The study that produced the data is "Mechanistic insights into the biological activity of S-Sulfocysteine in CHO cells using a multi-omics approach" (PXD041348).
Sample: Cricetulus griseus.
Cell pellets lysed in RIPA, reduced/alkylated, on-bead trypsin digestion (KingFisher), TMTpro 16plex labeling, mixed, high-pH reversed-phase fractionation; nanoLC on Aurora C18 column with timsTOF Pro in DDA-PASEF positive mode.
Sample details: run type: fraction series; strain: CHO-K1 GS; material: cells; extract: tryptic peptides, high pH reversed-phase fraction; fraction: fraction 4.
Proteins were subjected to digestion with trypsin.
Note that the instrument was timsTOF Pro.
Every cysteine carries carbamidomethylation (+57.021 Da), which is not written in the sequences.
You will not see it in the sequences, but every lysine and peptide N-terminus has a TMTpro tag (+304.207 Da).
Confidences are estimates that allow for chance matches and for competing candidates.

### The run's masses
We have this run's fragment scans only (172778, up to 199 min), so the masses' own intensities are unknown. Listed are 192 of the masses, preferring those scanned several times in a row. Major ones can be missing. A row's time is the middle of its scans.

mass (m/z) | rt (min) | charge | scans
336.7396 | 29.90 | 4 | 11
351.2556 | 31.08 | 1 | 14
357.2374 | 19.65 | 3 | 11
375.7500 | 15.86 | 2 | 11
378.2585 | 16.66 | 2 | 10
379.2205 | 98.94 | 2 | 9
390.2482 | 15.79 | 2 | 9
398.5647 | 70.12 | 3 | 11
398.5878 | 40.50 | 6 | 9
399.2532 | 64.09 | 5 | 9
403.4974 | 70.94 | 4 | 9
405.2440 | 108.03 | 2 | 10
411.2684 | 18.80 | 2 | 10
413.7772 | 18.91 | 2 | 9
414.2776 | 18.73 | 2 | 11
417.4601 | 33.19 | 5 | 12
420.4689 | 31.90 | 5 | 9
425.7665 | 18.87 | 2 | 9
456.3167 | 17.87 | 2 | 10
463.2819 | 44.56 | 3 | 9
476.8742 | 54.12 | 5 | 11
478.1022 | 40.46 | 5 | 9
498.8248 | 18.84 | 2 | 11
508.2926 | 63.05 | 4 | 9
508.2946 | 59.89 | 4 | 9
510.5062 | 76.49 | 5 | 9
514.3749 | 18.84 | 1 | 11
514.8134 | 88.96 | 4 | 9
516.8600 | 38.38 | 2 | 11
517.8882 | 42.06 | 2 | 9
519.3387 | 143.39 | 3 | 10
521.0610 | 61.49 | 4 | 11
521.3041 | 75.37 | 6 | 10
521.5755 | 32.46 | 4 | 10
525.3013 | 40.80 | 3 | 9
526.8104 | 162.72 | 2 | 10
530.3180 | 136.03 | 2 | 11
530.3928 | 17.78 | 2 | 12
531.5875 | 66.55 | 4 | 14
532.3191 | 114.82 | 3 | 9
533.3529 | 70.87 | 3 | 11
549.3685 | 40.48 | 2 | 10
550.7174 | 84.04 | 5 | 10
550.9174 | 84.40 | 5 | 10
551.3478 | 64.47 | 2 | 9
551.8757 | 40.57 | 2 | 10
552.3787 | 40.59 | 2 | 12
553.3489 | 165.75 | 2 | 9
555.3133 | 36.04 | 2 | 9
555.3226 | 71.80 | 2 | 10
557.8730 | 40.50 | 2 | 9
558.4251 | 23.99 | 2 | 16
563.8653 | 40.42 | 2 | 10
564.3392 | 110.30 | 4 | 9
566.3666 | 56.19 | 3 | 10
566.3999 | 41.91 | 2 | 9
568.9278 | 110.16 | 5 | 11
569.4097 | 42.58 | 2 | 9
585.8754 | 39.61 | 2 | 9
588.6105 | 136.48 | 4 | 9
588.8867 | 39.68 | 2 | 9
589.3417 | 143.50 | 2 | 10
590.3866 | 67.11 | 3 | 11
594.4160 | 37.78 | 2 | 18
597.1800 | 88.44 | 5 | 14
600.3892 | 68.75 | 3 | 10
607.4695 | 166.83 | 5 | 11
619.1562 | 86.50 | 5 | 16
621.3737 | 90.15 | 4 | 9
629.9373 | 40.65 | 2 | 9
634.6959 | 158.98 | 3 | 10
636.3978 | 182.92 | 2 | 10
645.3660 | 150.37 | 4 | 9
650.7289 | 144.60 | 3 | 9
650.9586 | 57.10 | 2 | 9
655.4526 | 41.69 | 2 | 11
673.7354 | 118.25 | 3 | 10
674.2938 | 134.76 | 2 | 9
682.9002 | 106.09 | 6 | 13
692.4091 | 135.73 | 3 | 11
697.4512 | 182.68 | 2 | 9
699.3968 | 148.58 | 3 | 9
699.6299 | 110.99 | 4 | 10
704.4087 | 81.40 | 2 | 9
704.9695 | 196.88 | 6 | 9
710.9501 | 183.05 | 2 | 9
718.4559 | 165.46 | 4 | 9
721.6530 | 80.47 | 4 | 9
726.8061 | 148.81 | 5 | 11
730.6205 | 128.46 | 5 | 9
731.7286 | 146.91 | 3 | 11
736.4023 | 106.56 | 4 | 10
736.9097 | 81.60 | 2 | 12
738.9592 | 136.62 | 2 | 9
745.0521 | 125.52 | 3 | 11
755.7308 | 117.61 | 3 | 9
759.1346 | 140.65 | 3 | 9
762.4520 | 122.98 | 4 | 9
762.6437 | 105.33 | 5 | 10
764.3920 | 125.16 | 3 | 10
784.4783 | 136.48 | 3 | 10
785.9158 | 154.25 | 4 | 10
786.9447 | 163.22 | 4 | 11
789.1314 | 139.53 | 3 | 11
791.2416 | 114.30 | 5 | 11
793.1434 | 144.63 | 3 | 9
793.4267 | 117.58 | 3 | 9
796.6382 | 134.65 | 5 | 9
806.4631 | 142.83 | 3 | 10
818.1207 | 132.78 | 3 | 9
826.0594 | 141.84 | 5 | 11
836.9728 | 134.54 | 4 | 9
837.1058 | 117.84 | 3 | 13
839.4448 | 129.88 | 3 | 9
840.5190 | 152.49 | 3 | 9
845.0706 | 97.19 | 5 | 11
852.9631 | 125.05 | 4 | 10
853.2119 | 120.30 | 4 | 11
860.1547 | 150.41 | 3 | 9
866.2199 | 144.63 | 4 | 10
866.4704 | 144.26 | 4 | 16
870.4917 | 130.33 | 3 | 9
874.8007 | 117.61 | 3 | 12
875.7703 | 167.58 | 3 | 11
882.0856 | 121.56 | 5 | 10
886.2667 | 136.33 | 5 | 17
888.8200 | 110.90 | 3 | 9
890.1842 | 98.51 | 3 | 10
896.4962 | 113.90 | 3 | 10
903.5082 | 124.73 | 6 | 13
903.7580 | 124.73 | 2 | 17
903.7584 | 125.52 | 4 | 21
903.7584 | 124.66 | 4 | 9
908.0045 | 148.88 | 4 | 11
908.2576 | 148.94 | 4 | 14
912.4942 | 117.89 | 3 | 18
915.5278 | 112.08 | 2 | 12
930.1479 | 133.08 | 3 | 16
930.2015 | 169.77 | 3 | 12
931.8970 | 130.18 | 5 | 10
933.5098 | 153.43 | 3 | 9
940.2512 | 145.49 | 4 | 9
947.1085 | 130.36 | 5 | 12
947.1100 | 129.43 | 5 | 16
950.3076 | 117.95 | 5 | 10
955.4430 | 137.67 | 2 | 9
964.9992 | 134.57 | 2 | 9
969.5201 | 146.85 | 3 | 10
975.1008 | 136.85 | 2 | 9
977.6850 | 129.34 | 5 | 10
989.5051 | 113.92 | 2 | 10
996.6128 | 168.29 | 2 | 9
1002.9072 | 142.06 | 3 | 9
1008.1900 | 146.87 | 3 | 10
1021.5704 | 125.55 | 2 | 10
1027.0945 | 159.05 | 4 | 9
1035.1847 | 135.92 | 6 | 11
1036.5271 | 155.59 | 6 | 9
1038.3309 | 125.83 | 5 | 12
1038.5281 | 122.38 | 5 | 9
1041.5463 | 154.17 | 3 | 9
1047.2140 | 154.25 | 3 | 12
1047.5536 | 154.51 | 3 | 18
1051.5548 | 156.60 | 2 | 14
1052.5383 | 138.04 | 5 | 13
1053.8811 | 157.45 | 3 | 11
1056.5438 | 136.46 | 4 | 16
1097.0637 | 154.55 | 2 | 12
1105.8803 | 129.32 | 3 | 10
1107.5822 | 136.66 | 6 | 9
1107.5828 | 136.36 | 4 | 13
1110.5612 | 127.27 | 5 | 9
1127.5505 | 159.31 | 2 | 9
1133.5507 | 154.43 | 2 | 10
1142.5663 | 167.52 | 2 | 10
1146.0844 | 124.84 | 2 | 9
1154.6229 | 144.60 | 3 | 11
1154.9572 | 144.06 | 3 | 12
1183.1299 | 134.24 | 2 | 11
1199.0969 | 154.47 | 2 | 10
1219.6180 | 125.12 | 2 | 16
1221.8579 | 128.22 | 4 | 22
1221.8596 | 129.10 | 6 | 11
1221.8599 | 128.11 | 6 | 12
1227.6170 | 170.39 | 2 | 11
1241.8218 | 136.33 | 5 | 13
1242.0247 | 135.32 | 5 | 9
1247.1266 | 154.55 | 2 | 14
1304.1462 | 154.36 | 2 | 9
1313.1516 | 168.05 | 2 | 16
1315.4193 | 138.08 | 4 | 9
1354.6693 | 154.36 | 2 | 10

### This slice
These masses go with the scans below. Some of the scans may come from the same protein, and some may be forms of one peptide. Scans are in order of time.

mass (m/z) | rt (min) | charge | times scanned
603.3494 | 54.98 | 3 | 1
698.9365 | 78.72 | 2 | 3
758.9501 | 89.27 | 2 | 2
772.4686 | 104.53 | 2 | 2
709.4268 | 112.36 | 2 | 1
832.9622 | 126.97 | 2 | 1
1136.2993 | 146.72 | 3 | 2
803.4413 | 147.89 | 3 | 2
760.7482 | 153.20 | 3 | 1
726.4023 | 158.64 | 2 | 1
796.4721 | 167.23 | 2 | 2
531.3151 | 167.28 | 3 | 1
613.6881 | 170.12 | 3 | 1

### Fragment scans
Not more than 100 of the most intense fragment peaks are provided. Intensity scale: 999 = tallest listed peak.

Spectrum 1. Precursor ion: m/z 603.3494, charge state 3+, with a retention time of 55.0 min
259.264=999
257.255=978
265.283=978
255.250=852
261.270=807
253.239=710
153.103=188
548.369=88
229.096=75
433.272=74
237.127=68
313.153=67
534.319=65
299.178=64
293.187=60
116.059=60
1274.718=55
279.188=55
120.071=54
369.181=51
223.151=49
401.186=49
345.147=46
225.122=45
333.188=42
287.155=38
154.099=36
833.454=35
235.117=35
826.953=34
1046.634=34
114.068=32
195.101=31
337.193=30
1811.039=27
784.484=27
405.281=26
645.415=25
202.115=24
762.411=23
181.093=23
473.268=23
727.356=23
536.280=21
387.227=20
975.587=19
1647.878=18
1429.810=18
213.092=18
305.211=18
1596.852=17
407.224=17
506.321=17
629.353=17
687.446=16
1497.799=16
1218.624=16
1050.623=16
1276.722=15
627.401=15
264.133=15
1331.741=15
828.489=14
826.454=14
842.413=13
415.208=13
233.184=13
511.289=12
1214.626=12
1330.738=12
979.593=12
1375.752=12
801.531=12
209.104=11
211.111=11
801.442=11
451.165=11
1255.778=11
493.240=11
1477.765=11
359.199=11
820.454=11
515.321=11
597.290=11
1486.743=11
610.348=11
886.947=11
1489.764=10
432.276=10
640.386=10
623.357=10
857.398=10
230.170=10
Peak identities: 548.37 (y2 +PK), 801.53 (y4 +PR), 975.59 (y6 +SS), 1046.63 (y7 +A), 1274.72 (y9 +PM), 1375.75 (y10 +T), 433.27 (b1 +Q), 534.32 (b2 +T), 762.41 (b4 +PM), 833.45 (b5 +A), 687.45 (y3-17), 629.35 (y9-17^2+), 405.28 (a1), 506.32 (a2), 305.21 (cleaved tag)
Top hit: QTPMASSPRPK
Probability: 0.90
Protein: Heterochromatin protein 1-binding protein 3 (Hp1bp3, G3I486)

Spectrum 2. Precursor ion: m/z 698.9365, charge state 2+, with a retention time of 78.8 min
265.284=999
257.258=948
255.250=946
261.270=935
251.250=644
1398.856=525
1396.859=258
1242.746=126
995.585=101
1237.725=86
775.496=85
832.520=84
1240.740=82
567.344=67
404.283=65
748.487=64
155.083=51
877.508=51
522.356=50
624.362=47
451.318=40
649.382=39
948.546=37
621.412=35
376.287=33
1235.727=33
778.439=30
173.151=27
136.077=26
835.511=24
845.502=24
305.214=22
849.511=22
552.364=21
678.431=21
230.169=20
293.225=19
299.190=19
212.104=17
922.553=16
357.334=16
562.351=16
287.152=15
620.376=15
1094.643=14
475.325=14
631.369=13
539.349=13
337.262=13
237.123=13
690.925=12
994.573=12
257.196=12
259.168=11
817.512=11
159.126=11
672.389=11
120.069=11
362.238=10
Peak identities: 451.32 (y1 +K), 552.36 (y2 +T), 748.49 (y4 +VP), 835.51 (y5 +S), 922.55 (y6 +S), 362.24 (b1 +G), 475.33 (b2 +I), 562.35 (b3 +S), 649.38 (b4 +S), 845.50 (b6 +VP), 817.51 (y5-18), 631.37 (b4-18), 1396.86 (precursor), 305.21 (cleaved tag)
Top hit: GISSVPTK
Probability: 0.75
Not ruled out: another sequence or form (0.25)
Protein: SAP domain-containing ribonucleoprotein (Sarnp, A0A9J7J4F1), if the peptide is right

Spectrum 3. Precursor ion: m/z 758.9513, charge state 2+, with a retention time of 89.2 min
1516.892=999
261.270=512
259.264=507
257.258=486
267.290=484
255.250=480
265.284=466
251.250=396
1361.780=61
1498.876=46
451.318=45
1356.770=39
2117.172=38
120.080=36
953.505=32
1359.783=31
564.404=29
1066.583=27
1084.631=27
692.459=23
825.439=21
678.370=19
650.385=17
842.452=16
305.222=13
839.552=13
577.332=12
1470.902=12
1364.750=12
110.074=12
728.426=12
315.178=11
Peak identities: 451.32 (y1 +K), 564.40 (y2 +L), 692.46 (y3 +Q), 1084.63 (y7), 577.33 (b4), 678.37 (b5 +T), 825.44 (b6 +F), 953.51 (b7 +Q), 1066.58 (b8 +L), 1516.89 (precursor), 120.08 (imm. F)
Top hit: GASGTFQLK
Probability: 0.90
Protein: Heterochromatin protein 1-binding protein 3 (Hp1bp3, G3I486)

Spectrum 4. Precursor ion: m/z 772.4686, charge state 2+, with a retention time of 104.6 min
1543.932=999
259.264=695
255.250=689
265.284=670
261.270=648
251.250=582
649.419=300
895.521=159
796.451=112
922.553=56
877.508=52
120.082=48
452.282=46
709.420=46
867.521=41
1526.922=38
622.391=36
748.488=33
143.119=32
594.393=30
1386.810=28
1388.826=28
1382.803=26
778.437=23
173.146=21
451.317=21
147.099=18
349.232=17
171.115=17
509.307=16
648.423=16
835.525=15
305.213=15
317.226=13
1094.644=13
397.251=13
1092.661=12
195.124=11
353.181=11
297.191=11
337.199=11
Peak identities: 451.32 (y1 +K), 649.42 (y3 +PT), 748.49 (y4 +V), 835.53 (y5 +S), 922.55 (y6 +S), 1092.66 (y8 +GI), 452.28 (b1 +F), 509.31 (b2 +G), 622.39 (b3 +I), 709.42 (b4 +S), 796.45 (b5 +S), 895.52 (b6 +V), 778.44 (b5-18), 877.51 (b6-18), 594.39 (a3), 867.52 (a6), 1543.93 (precursor), 120.08 (imm. F), 305.21 (cleaved tag)
Top hit: FGISSVPTK
Probability: 0.99
Protein: SAP domain-containing ribonucleoprotein (Sarnp, A0A9J7J4F1)

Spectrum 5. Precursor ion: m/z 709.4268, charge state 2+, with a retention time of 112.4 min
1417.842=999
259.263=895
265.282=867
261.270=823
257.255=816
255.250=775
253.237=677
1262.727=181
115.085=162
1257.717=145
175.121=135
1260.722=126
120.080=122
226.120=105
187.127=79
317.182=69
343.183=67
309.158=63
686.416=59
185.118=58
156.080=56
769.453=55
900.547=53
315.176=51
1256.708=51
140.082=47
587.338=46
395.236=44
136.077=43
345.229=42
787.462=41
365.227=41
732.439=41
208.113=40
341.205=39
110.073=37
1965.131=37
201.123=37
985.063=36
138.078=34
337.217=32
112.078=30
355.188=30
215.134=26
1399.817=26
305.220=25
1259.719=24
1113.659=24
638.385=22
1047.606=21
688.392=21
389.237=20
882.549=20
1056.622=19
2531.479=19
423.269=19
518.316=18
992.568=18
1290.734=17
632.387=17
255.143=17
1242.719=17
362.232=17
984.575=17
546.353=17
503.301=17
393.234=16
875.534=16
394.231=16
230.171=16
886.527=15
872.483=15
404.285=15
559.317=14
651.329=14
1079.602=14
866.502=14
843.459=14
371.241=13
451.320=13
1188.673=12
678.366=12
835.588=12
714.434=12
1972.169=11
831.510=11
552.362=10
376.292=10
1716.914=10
Peak identities: 175.12 (y1 +R), 371.24 (y3 +VP), 518.32 (y4 +F), 732.44 (y6 +TL), 831.51 (y7 +V), 1056.62 (y9 +PQ), 362.23 (b1 +G), 686.42 (b4 +PQV), 787.46 (b5 +T), 900.55 (b6 +L), 1047.61 (b7 +F), 255.14 (y2-17), 714.43 (y6-18), 769.45 (b5-18), 882.55 (b6-18), 1417.84 (precursor), 120.08 (imm. F)
Top hit: GPQVTLFVPR
Probability: 0.90
Protein: Beta-galactosidase (Glb1, A0A8C2MFC6)

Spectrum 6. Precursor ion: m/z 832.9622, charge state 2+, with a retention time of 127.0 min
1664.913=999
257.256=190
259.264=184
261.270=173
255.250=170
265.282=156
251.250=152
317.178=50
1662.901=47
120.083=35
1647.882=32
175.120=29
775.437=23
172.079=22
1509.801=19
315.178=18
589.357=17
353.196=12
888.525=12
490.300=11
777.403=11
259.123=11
Peak identities: 175.12 (y1 +R), 777.40 (y7), 490.30 (b2 +GQ), 589.36 (b3 +V), 775.44 (b4 +W), 888.53 (b5 +I), 1664.91 (precursor), 120.08 (imm. F)
Top hit: GQVWINGFNLGR
Probability: 0.90
Protein: Beta-galactosidase (Glb1, A0A8C2MFC6)

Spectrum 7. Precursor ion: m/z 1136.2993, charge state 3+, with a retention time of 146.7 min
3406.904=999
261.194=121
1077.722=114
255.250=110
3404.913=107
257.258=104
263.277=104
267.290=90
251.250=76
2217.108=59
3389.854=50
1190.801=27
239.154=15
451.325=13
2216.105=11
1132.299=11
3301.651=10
Peak identities: 451.33 (y1 +K), 1077.72 (y4 +PPK), 1190.80 (y5 +L), 2217.11 (b17), 3406.90 (precursor)
Top hit: YFPAGNVVNQGFFEENVLPPKK
Probability: 0.60
Not ruled out: another sequence or form (0.40)
Protein: Golgi-associated plant pathogenesis-related protein 1 (H671_2g7362, A0A061IBY9), if the peptide is right

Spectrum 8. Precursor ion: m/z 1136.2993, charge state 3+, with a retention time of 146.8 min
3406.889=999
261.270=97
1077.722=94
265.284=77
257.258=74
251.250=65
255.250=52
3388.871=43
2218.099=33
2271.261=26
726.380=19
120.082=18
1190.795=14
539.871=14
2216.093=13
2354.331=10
Peak identities: 1077.72 (y4), 1190.80 (y5 +L), 2354.33 (y15), 3406.89 (precursor), 120.08 (imm. F)
Top hit: YFPAGNVVNQGFFEENVLPPKK
Probability: 0.60
Not ruled out: another sequence or form (0.40)
Protein: Golgi-associated plant pathogenesis-related protein 1 (H671_2g7362, A0A061IBY9), if the peptide is right

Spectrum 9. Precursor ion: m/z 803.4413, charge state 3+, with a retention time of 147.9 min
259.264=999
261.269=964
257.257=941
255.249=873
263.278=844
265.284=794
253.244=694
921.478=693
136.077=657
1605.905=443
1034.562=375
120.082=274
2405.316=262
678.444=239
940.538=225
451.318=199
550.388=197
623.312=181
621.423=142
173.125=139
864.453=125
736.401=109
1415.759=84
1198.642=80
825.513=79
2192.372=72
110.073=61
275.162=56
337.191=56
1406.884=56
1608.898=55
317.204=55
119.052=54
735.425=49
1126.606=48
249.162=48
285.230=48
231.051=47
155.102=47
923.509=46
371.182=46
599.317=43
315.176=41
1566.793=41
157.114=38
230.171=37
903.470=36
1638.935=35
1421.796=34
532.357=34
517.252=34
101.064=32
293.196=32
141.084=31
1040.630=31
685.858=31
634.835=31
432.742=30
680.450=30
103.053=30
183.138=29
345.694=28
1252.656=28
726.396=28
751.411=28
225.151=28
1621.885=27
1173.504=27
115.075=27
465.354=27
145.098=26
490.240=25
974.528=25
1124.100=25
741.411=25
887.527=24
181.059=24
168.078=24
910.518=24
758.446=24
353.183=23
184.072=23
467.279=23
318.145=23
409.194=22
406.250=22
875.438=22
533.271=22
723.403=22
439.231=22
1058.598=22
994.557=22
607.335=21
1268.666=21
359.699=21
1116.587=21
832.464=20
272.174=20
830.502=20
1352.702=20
Peak identities: 451.32 (y1 +K), 550.39 (y2 +V), 621.42 (y3 +A), 678.44 (y4 +G), 825.51 (y5 +F), 940.54 (y6 +D), 623.31 (b3 +CGT), 736.40 (b4 +L), 864.45 (b5 +Q), 921.48 (b6 +G), 1034.56 (b7 +L), 1268.67 (b9 +YA), 923.51 (y6-17), 903.47 (b6-18), 120.08 (imm. F), 136.08 (imm. Y)
Top hit: CGTLQGLYATVDFGAVK
Probability: 0.99
Protein: Beta-galactosidase (Glb1, A0A8C2MFC6)

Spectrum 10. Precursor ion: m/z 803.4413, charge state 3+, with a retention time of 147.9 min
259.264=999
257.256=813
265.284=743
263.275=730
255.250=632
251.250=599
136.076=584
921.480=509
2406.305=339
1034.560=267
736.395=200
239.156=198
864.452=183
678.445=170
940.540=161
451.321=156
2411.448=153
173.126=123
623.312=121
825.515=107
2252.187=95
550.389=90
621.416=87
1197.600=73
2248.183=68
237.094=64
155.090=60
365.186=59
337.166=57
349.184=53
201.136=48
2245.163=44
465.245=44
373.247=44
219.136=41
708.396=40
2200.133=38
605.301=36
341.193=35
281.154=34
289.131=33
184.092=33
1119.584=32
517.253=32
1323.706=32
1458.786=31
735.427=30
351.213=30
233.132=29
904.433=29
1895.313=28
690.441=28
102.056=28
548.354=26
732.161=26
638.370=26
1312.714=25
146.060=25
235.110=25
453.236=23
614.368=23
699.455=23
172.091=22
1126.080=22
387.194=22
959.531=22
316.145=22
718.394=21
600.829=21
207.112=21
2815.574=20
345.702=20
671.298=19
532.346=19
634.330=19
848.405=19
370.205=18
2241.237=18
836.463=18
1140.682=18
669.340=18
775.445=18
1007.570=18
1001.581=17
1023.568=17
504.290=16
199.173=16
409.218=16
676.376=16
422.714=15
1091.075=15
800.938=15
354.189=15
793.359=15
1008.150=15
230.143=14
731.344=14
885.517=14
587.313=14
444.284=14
Same precursor as scan 9 and at about the same time. Shared peaks include scan 9's b6, b7, y1, y2, y3, y4, y5 and y6.
Peak identities: 451.32 (y1 +K), 550.39 (y2 +V), 621.42 (y3 +A), 678.45 (y4 +G), 825.52 (y5 +F), 940.54 (y6 +D), 465.25 (b1 +C), 623.31 (b3 +GT), 736.40 (b4 +L), 864.45 (b5 +Q), 921.48 (b6 +G), 1034.56 (b7 +L), 735.43 (y11-18^2+), 605.30 (b3-18), 718.39 (b4-18), 836.46 (a5), 136.08 (imm. Y)
Top hit: CGTLQGLYATVDFGAVK
Probability: 0.99
Protein: Beta-galactosidase (Glb1, A0A8C2MFC6)

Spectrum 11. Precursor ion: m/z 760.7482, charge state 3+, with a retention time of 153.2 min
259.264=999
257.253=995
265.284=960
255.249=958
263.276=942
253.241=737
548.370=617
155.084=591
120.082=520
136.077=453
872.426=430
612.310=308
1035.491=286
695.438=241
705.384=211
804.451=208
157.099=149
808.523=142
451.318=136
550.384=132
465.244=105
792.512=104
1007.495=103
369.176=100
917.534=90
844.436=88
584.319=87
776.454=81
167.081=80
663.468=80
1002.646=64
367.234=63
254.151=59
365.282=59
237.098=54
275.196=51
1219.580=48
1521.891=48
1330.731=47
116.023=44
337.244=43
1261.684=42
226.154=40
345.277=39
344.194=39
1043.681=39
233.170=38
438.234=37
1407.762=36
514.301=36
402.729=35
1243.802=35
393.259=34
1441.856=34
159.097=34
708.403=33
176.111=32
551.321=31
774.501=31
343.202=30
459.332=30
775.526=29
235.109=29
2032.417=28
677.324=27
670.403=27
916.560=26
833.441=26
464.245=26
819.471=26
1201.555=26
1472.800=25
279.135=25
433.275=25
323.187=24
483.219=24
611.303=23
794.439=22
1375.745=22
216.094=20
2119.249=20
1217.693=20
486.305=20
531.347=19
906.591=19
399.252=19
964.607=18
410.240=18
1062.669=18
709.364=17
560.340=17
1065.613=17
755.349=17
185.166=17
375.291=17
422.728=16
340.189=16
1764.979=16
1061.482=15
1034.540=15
Peak identities: 451.32 (y1 +K), 548.37 (y2 +P), 695.44 (y3 +F), 808.52 (y4 +L), 964.61 (y6 +GV), 465.24 (b1 +C), 612.31 (b2 +F), 709.36 (b3 +P), 872.43 (b4 +Y), 1035.49 (b5 +Y), 1219.58 (b7 +PS), 1201.56 (b7-18), 584.32 (a2), 844.44 (a4), 1007.50 (a5), 254.15 (int(PGV)), 367.23 (int(PGVL)), 438.23 (int(PSPGV)), 514.30 (int(PGVLF)), 551.32 (int(PSPGVL)), 120.08 (imm. F), 136.08 (imm. Y)
Top hit: CFPYYPSPGVLFPK
Probability: 0.99
Protein: Heterochromatin protein 1-binding protein 3 (Hp1bp3, G3I486)

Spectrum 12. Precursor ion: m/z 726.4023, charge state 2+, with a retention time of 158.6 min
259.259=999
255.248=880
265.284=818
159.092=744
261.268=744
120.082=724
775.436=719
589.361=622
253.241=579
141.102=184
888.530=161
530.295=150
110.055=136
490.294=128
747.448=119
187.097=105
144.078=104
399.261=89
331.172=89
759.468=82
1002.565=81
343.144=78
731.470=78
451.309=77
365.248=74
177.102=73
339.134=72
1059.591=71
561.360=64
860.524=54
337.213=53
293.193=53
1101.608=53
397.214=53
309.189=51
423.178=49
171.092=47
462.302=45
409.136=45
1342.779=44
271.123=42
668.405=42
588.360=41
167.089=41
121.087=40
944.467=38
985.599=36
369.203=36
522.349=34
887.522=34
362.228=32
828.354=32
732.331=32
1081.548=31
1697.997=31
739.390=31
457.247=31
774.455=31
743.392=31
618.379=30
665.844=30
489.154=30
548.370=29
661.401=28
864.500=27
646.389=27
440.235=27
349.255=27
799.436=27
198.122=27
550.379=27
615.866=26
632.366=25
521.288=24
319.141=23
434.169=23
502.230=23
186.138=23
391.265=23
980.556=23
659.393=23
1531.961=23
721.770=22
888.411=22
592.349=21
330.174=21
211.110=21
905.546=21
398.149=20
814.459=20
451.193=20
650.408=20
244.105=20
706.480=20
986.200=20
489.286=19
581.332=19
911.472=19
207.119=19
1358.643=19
Against scan 6, this peptide measures about 213.12 Da lighter. Recurring here: scan 6's b2, b3, b4 and b5.
Peak identities: 490.29 (b2 +GQ), 589.36 (b3 +V), 775.44 (b4 +W), 888.53 (b5 +I), 1002.57 (b6 +N), 1059.59 (b7 +G), 462.30 (a2), 561.36 (a3), 747.45 (a4), 860.52 (a5), 319.14 (int(NGF)), 120.08 (imm. F), 159.09 (imm. W), 121.09 (imm. F iso1)
Top hit: GQVWINGFNL
Probability: 0.95
Protein: Beta-galactosidase (Glb1, A0A8C2MFC6)

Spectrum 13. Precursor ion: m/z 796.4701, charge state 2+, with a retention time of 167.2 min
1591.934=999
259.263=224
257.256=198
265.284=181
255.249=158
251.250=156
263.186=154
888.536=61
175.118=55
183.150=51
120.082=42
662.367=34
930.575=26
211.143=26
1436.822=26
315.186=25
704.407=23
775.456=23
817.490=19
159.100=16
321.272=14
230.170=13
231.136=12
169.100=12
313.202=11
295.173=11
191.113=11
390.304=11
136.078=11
Peak identities: 175.12 (y1 +R), 704.41 (y6), 817.49 (y7 +L), 930.58 (y8 +I), 662.37 (b3 +LED), 775.46 (b4 +I), 888.54 (b5 +L), 295.17 (y5-18^2+), 390.30 (a1), 1591.93 (precursor), 120.08 (imm. F)
Top hit: LEDILPLAFTR
Probability: 0.90
Protein: Heterochromatin protein 1-binding protein 3 (Hp1bp3, G3I486)

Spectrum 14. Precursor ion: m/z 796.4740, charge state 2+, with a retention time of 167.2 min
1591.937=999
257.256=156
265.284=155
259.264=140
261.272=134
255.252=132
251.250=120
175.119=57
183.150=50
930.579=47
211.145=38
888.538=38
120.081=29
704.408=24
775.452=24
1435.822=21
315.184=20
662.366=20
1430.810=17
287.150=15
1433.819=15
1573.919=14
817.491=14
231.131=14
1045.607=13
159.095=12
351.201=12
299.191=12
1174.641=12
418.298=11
The same precursor as scan 13 and at about the same time. Shared peaks include that scan's b3, b4, b5, y1, y6, y7 and y8.
Peak identities: 175.12 (y1 +R), 704.41 (y6), 817.49 (y7 +L), 930.58 (y8 +I), 1045.61 (y9 +D), 1174.64 (y10 +E), 418.30 (b1 +L), 662.37 (b3 +ED), 775.45 (b4 +I), 888.54 (b5 +L), 1591.94 (precursor), 120.08 (imm. F)
Top hit: LEDILPLAFTR
Probability: 0.90
Protein: Heterochromatin protein 1-binding protein 3 (Hp1bp3, G3I486)

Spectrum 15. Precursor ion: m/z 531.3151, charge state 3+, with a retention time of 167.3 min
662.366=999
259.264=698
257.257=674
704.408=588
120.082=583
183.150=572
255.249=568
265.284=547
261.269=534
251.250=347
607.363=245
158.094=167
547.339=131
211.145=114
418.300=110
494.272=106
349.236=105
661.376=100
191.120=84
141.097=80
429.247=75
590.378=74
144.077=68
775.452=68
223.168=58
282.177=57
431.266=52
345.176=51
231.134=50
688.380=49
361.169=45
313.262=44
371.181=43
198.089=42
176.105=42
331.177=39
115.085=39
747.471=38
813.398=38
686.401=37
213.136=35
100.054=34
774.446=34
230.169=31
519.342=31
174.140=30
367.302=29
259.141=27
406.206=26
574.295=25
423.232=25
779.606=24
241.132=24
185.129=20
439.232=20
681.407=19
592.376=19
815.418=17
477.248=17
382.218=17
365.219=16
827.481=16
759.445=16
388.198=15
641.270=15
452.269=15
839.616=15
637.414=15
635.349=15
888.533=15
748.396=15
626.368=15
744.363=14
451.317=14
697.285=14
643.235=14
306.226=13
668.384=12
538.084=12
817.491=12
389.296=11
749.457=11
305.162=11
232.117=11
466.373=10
Same neutral mass as scan 13, at another charge and at about the same time. Recurring here: scan 13's b3, b4, b5, y6 and y7.
Peak identities: 423.23 (y3 +FTR), 494.27 (y4 +A), 704.41 (y6 +PL), 817.49 (y7 +L), 418.30 (b1 +L), 547.34 (b2 +E), 662.37 (b3 +D), 775.45 (b4 +I), 888.53 (b5 +L), 158.09 (y1-17), 259.14 (y2-17), 406.21 (y3-17), 477.25 (y4-17), 686.40 (y6-18), 519.34 (a2), 429.25 (int(PLAF)), 120.08 (imm. F)
Top hit: LEDILPLAFTR
Probability: 0.99
Protein: Heterochromatin protein 1-binding protein 3 (Hp1bp3, G3I486)

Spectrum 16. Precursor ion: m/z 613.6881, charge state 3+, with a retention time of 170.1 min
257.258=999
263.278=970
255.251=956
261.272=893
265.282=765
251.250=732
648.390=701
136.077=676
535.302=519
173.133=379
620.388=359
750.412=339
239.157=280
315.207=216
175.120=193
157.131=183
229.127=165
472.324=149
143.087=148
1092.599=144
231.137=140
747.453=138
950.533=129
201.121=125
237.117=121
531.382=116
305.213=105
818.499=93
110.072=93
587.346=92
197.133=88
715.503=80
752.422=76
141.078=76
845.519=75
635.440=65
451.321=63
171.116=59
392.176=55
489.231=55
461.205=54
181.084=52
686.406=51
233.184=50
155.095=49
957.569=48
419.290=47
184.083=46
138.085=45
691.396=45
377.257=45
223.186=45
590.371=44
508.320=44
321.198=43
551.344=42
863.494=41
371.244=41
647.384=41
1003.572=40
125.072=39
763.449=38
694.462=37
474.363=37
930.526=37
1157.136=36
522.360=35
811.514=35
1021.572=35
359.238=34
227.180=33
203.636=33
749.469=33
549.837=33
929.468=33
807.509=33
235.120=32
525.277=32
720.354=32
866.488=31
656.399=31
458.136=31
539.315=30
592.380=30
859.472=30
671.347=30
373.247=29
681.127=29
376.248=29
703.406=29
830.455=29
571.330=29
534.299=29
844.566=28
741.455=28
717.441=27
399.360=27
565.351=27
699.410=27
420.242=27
Peak identities: 175.12 (y1 +R), 359.24 (y3 +LA), 472.32 (y4 +L), 587.35 (y5 +D), 750.41 (y6 +Y), 863.49 (y7 +L), 950.53 (y8 +S), 1021.57 (y9 +A), 1092.60 (y10 +A), 535.30 (b2 +TE), 648.39 (b3 +I), 747.45 (b4 +V), 818.50 (b5 +A), 229.13 (y2-17), 1003.57 (y9-18), 620.39 (a3), 136.08 (imm. Y), 305.21 (cleaved tag)
Top hit: TEIVAASLYDLLAR
Probability: 0.99
Protein: Beta-galactosidase (Glb1, A0A8C2MFC6)

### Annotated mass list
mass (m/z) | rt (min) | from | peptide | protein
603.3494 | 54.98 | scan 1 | QTPMASSPRPK | Hp1bp3
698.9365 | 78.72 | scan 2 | GISSVPTK (uncertain) | Sarnp, if the peptide is right
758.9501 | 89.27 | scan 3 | GASGTFQLK | Hp1bp3
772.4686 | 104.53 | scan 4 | FGISSVPTK | Sarnp
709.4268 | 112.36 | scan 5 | GPQVTLFVPR | Glb1
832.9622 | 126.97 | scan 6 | GQVWINGFNLGR | Glb1
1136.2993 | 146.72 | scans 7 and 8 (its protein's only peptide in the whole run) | YFPAGNVVNQGFFEENVLPPKK (uncertain) | Golgi-associated plant pathogenesis-related protein 1 (A0A061IBY9), if the peptide is right (rests on one peptide)
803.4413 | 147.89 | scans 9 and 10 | CGTLQGLYATVDFGAVK | Glb1
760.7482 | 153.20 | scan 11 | CFPYYPSPGVLFPK | Hp1bp3
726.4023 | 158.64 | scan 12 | GQVWINGFNL | Glb1
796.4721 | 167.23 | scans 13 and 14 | LEDILPLAFTR | Hp1bp3
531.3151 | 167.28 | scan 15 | LEDILPLAFTR | Hp1bp3
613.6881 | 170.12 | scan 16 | TEIVAASLYDLLAR | Glb1

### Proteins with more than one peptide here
- Scans 1, 3, 11, 13, 14 and 15: 4 peptides of Heterochromatin protein 1-binding protein 3 (Hp1bp3, G3I486). These scans cover residues 150-160, 258-268, 320-328 and 411-424 of its 561 residues.
- Scans 5, 6, 9, 10, 12 and 16: 5 peptides of Beta-galactosidase (Glb1, A0A8C2MFC6). These scans cover residues 230-246, 286-299, 580-591 and 597-606 of its 668 residues.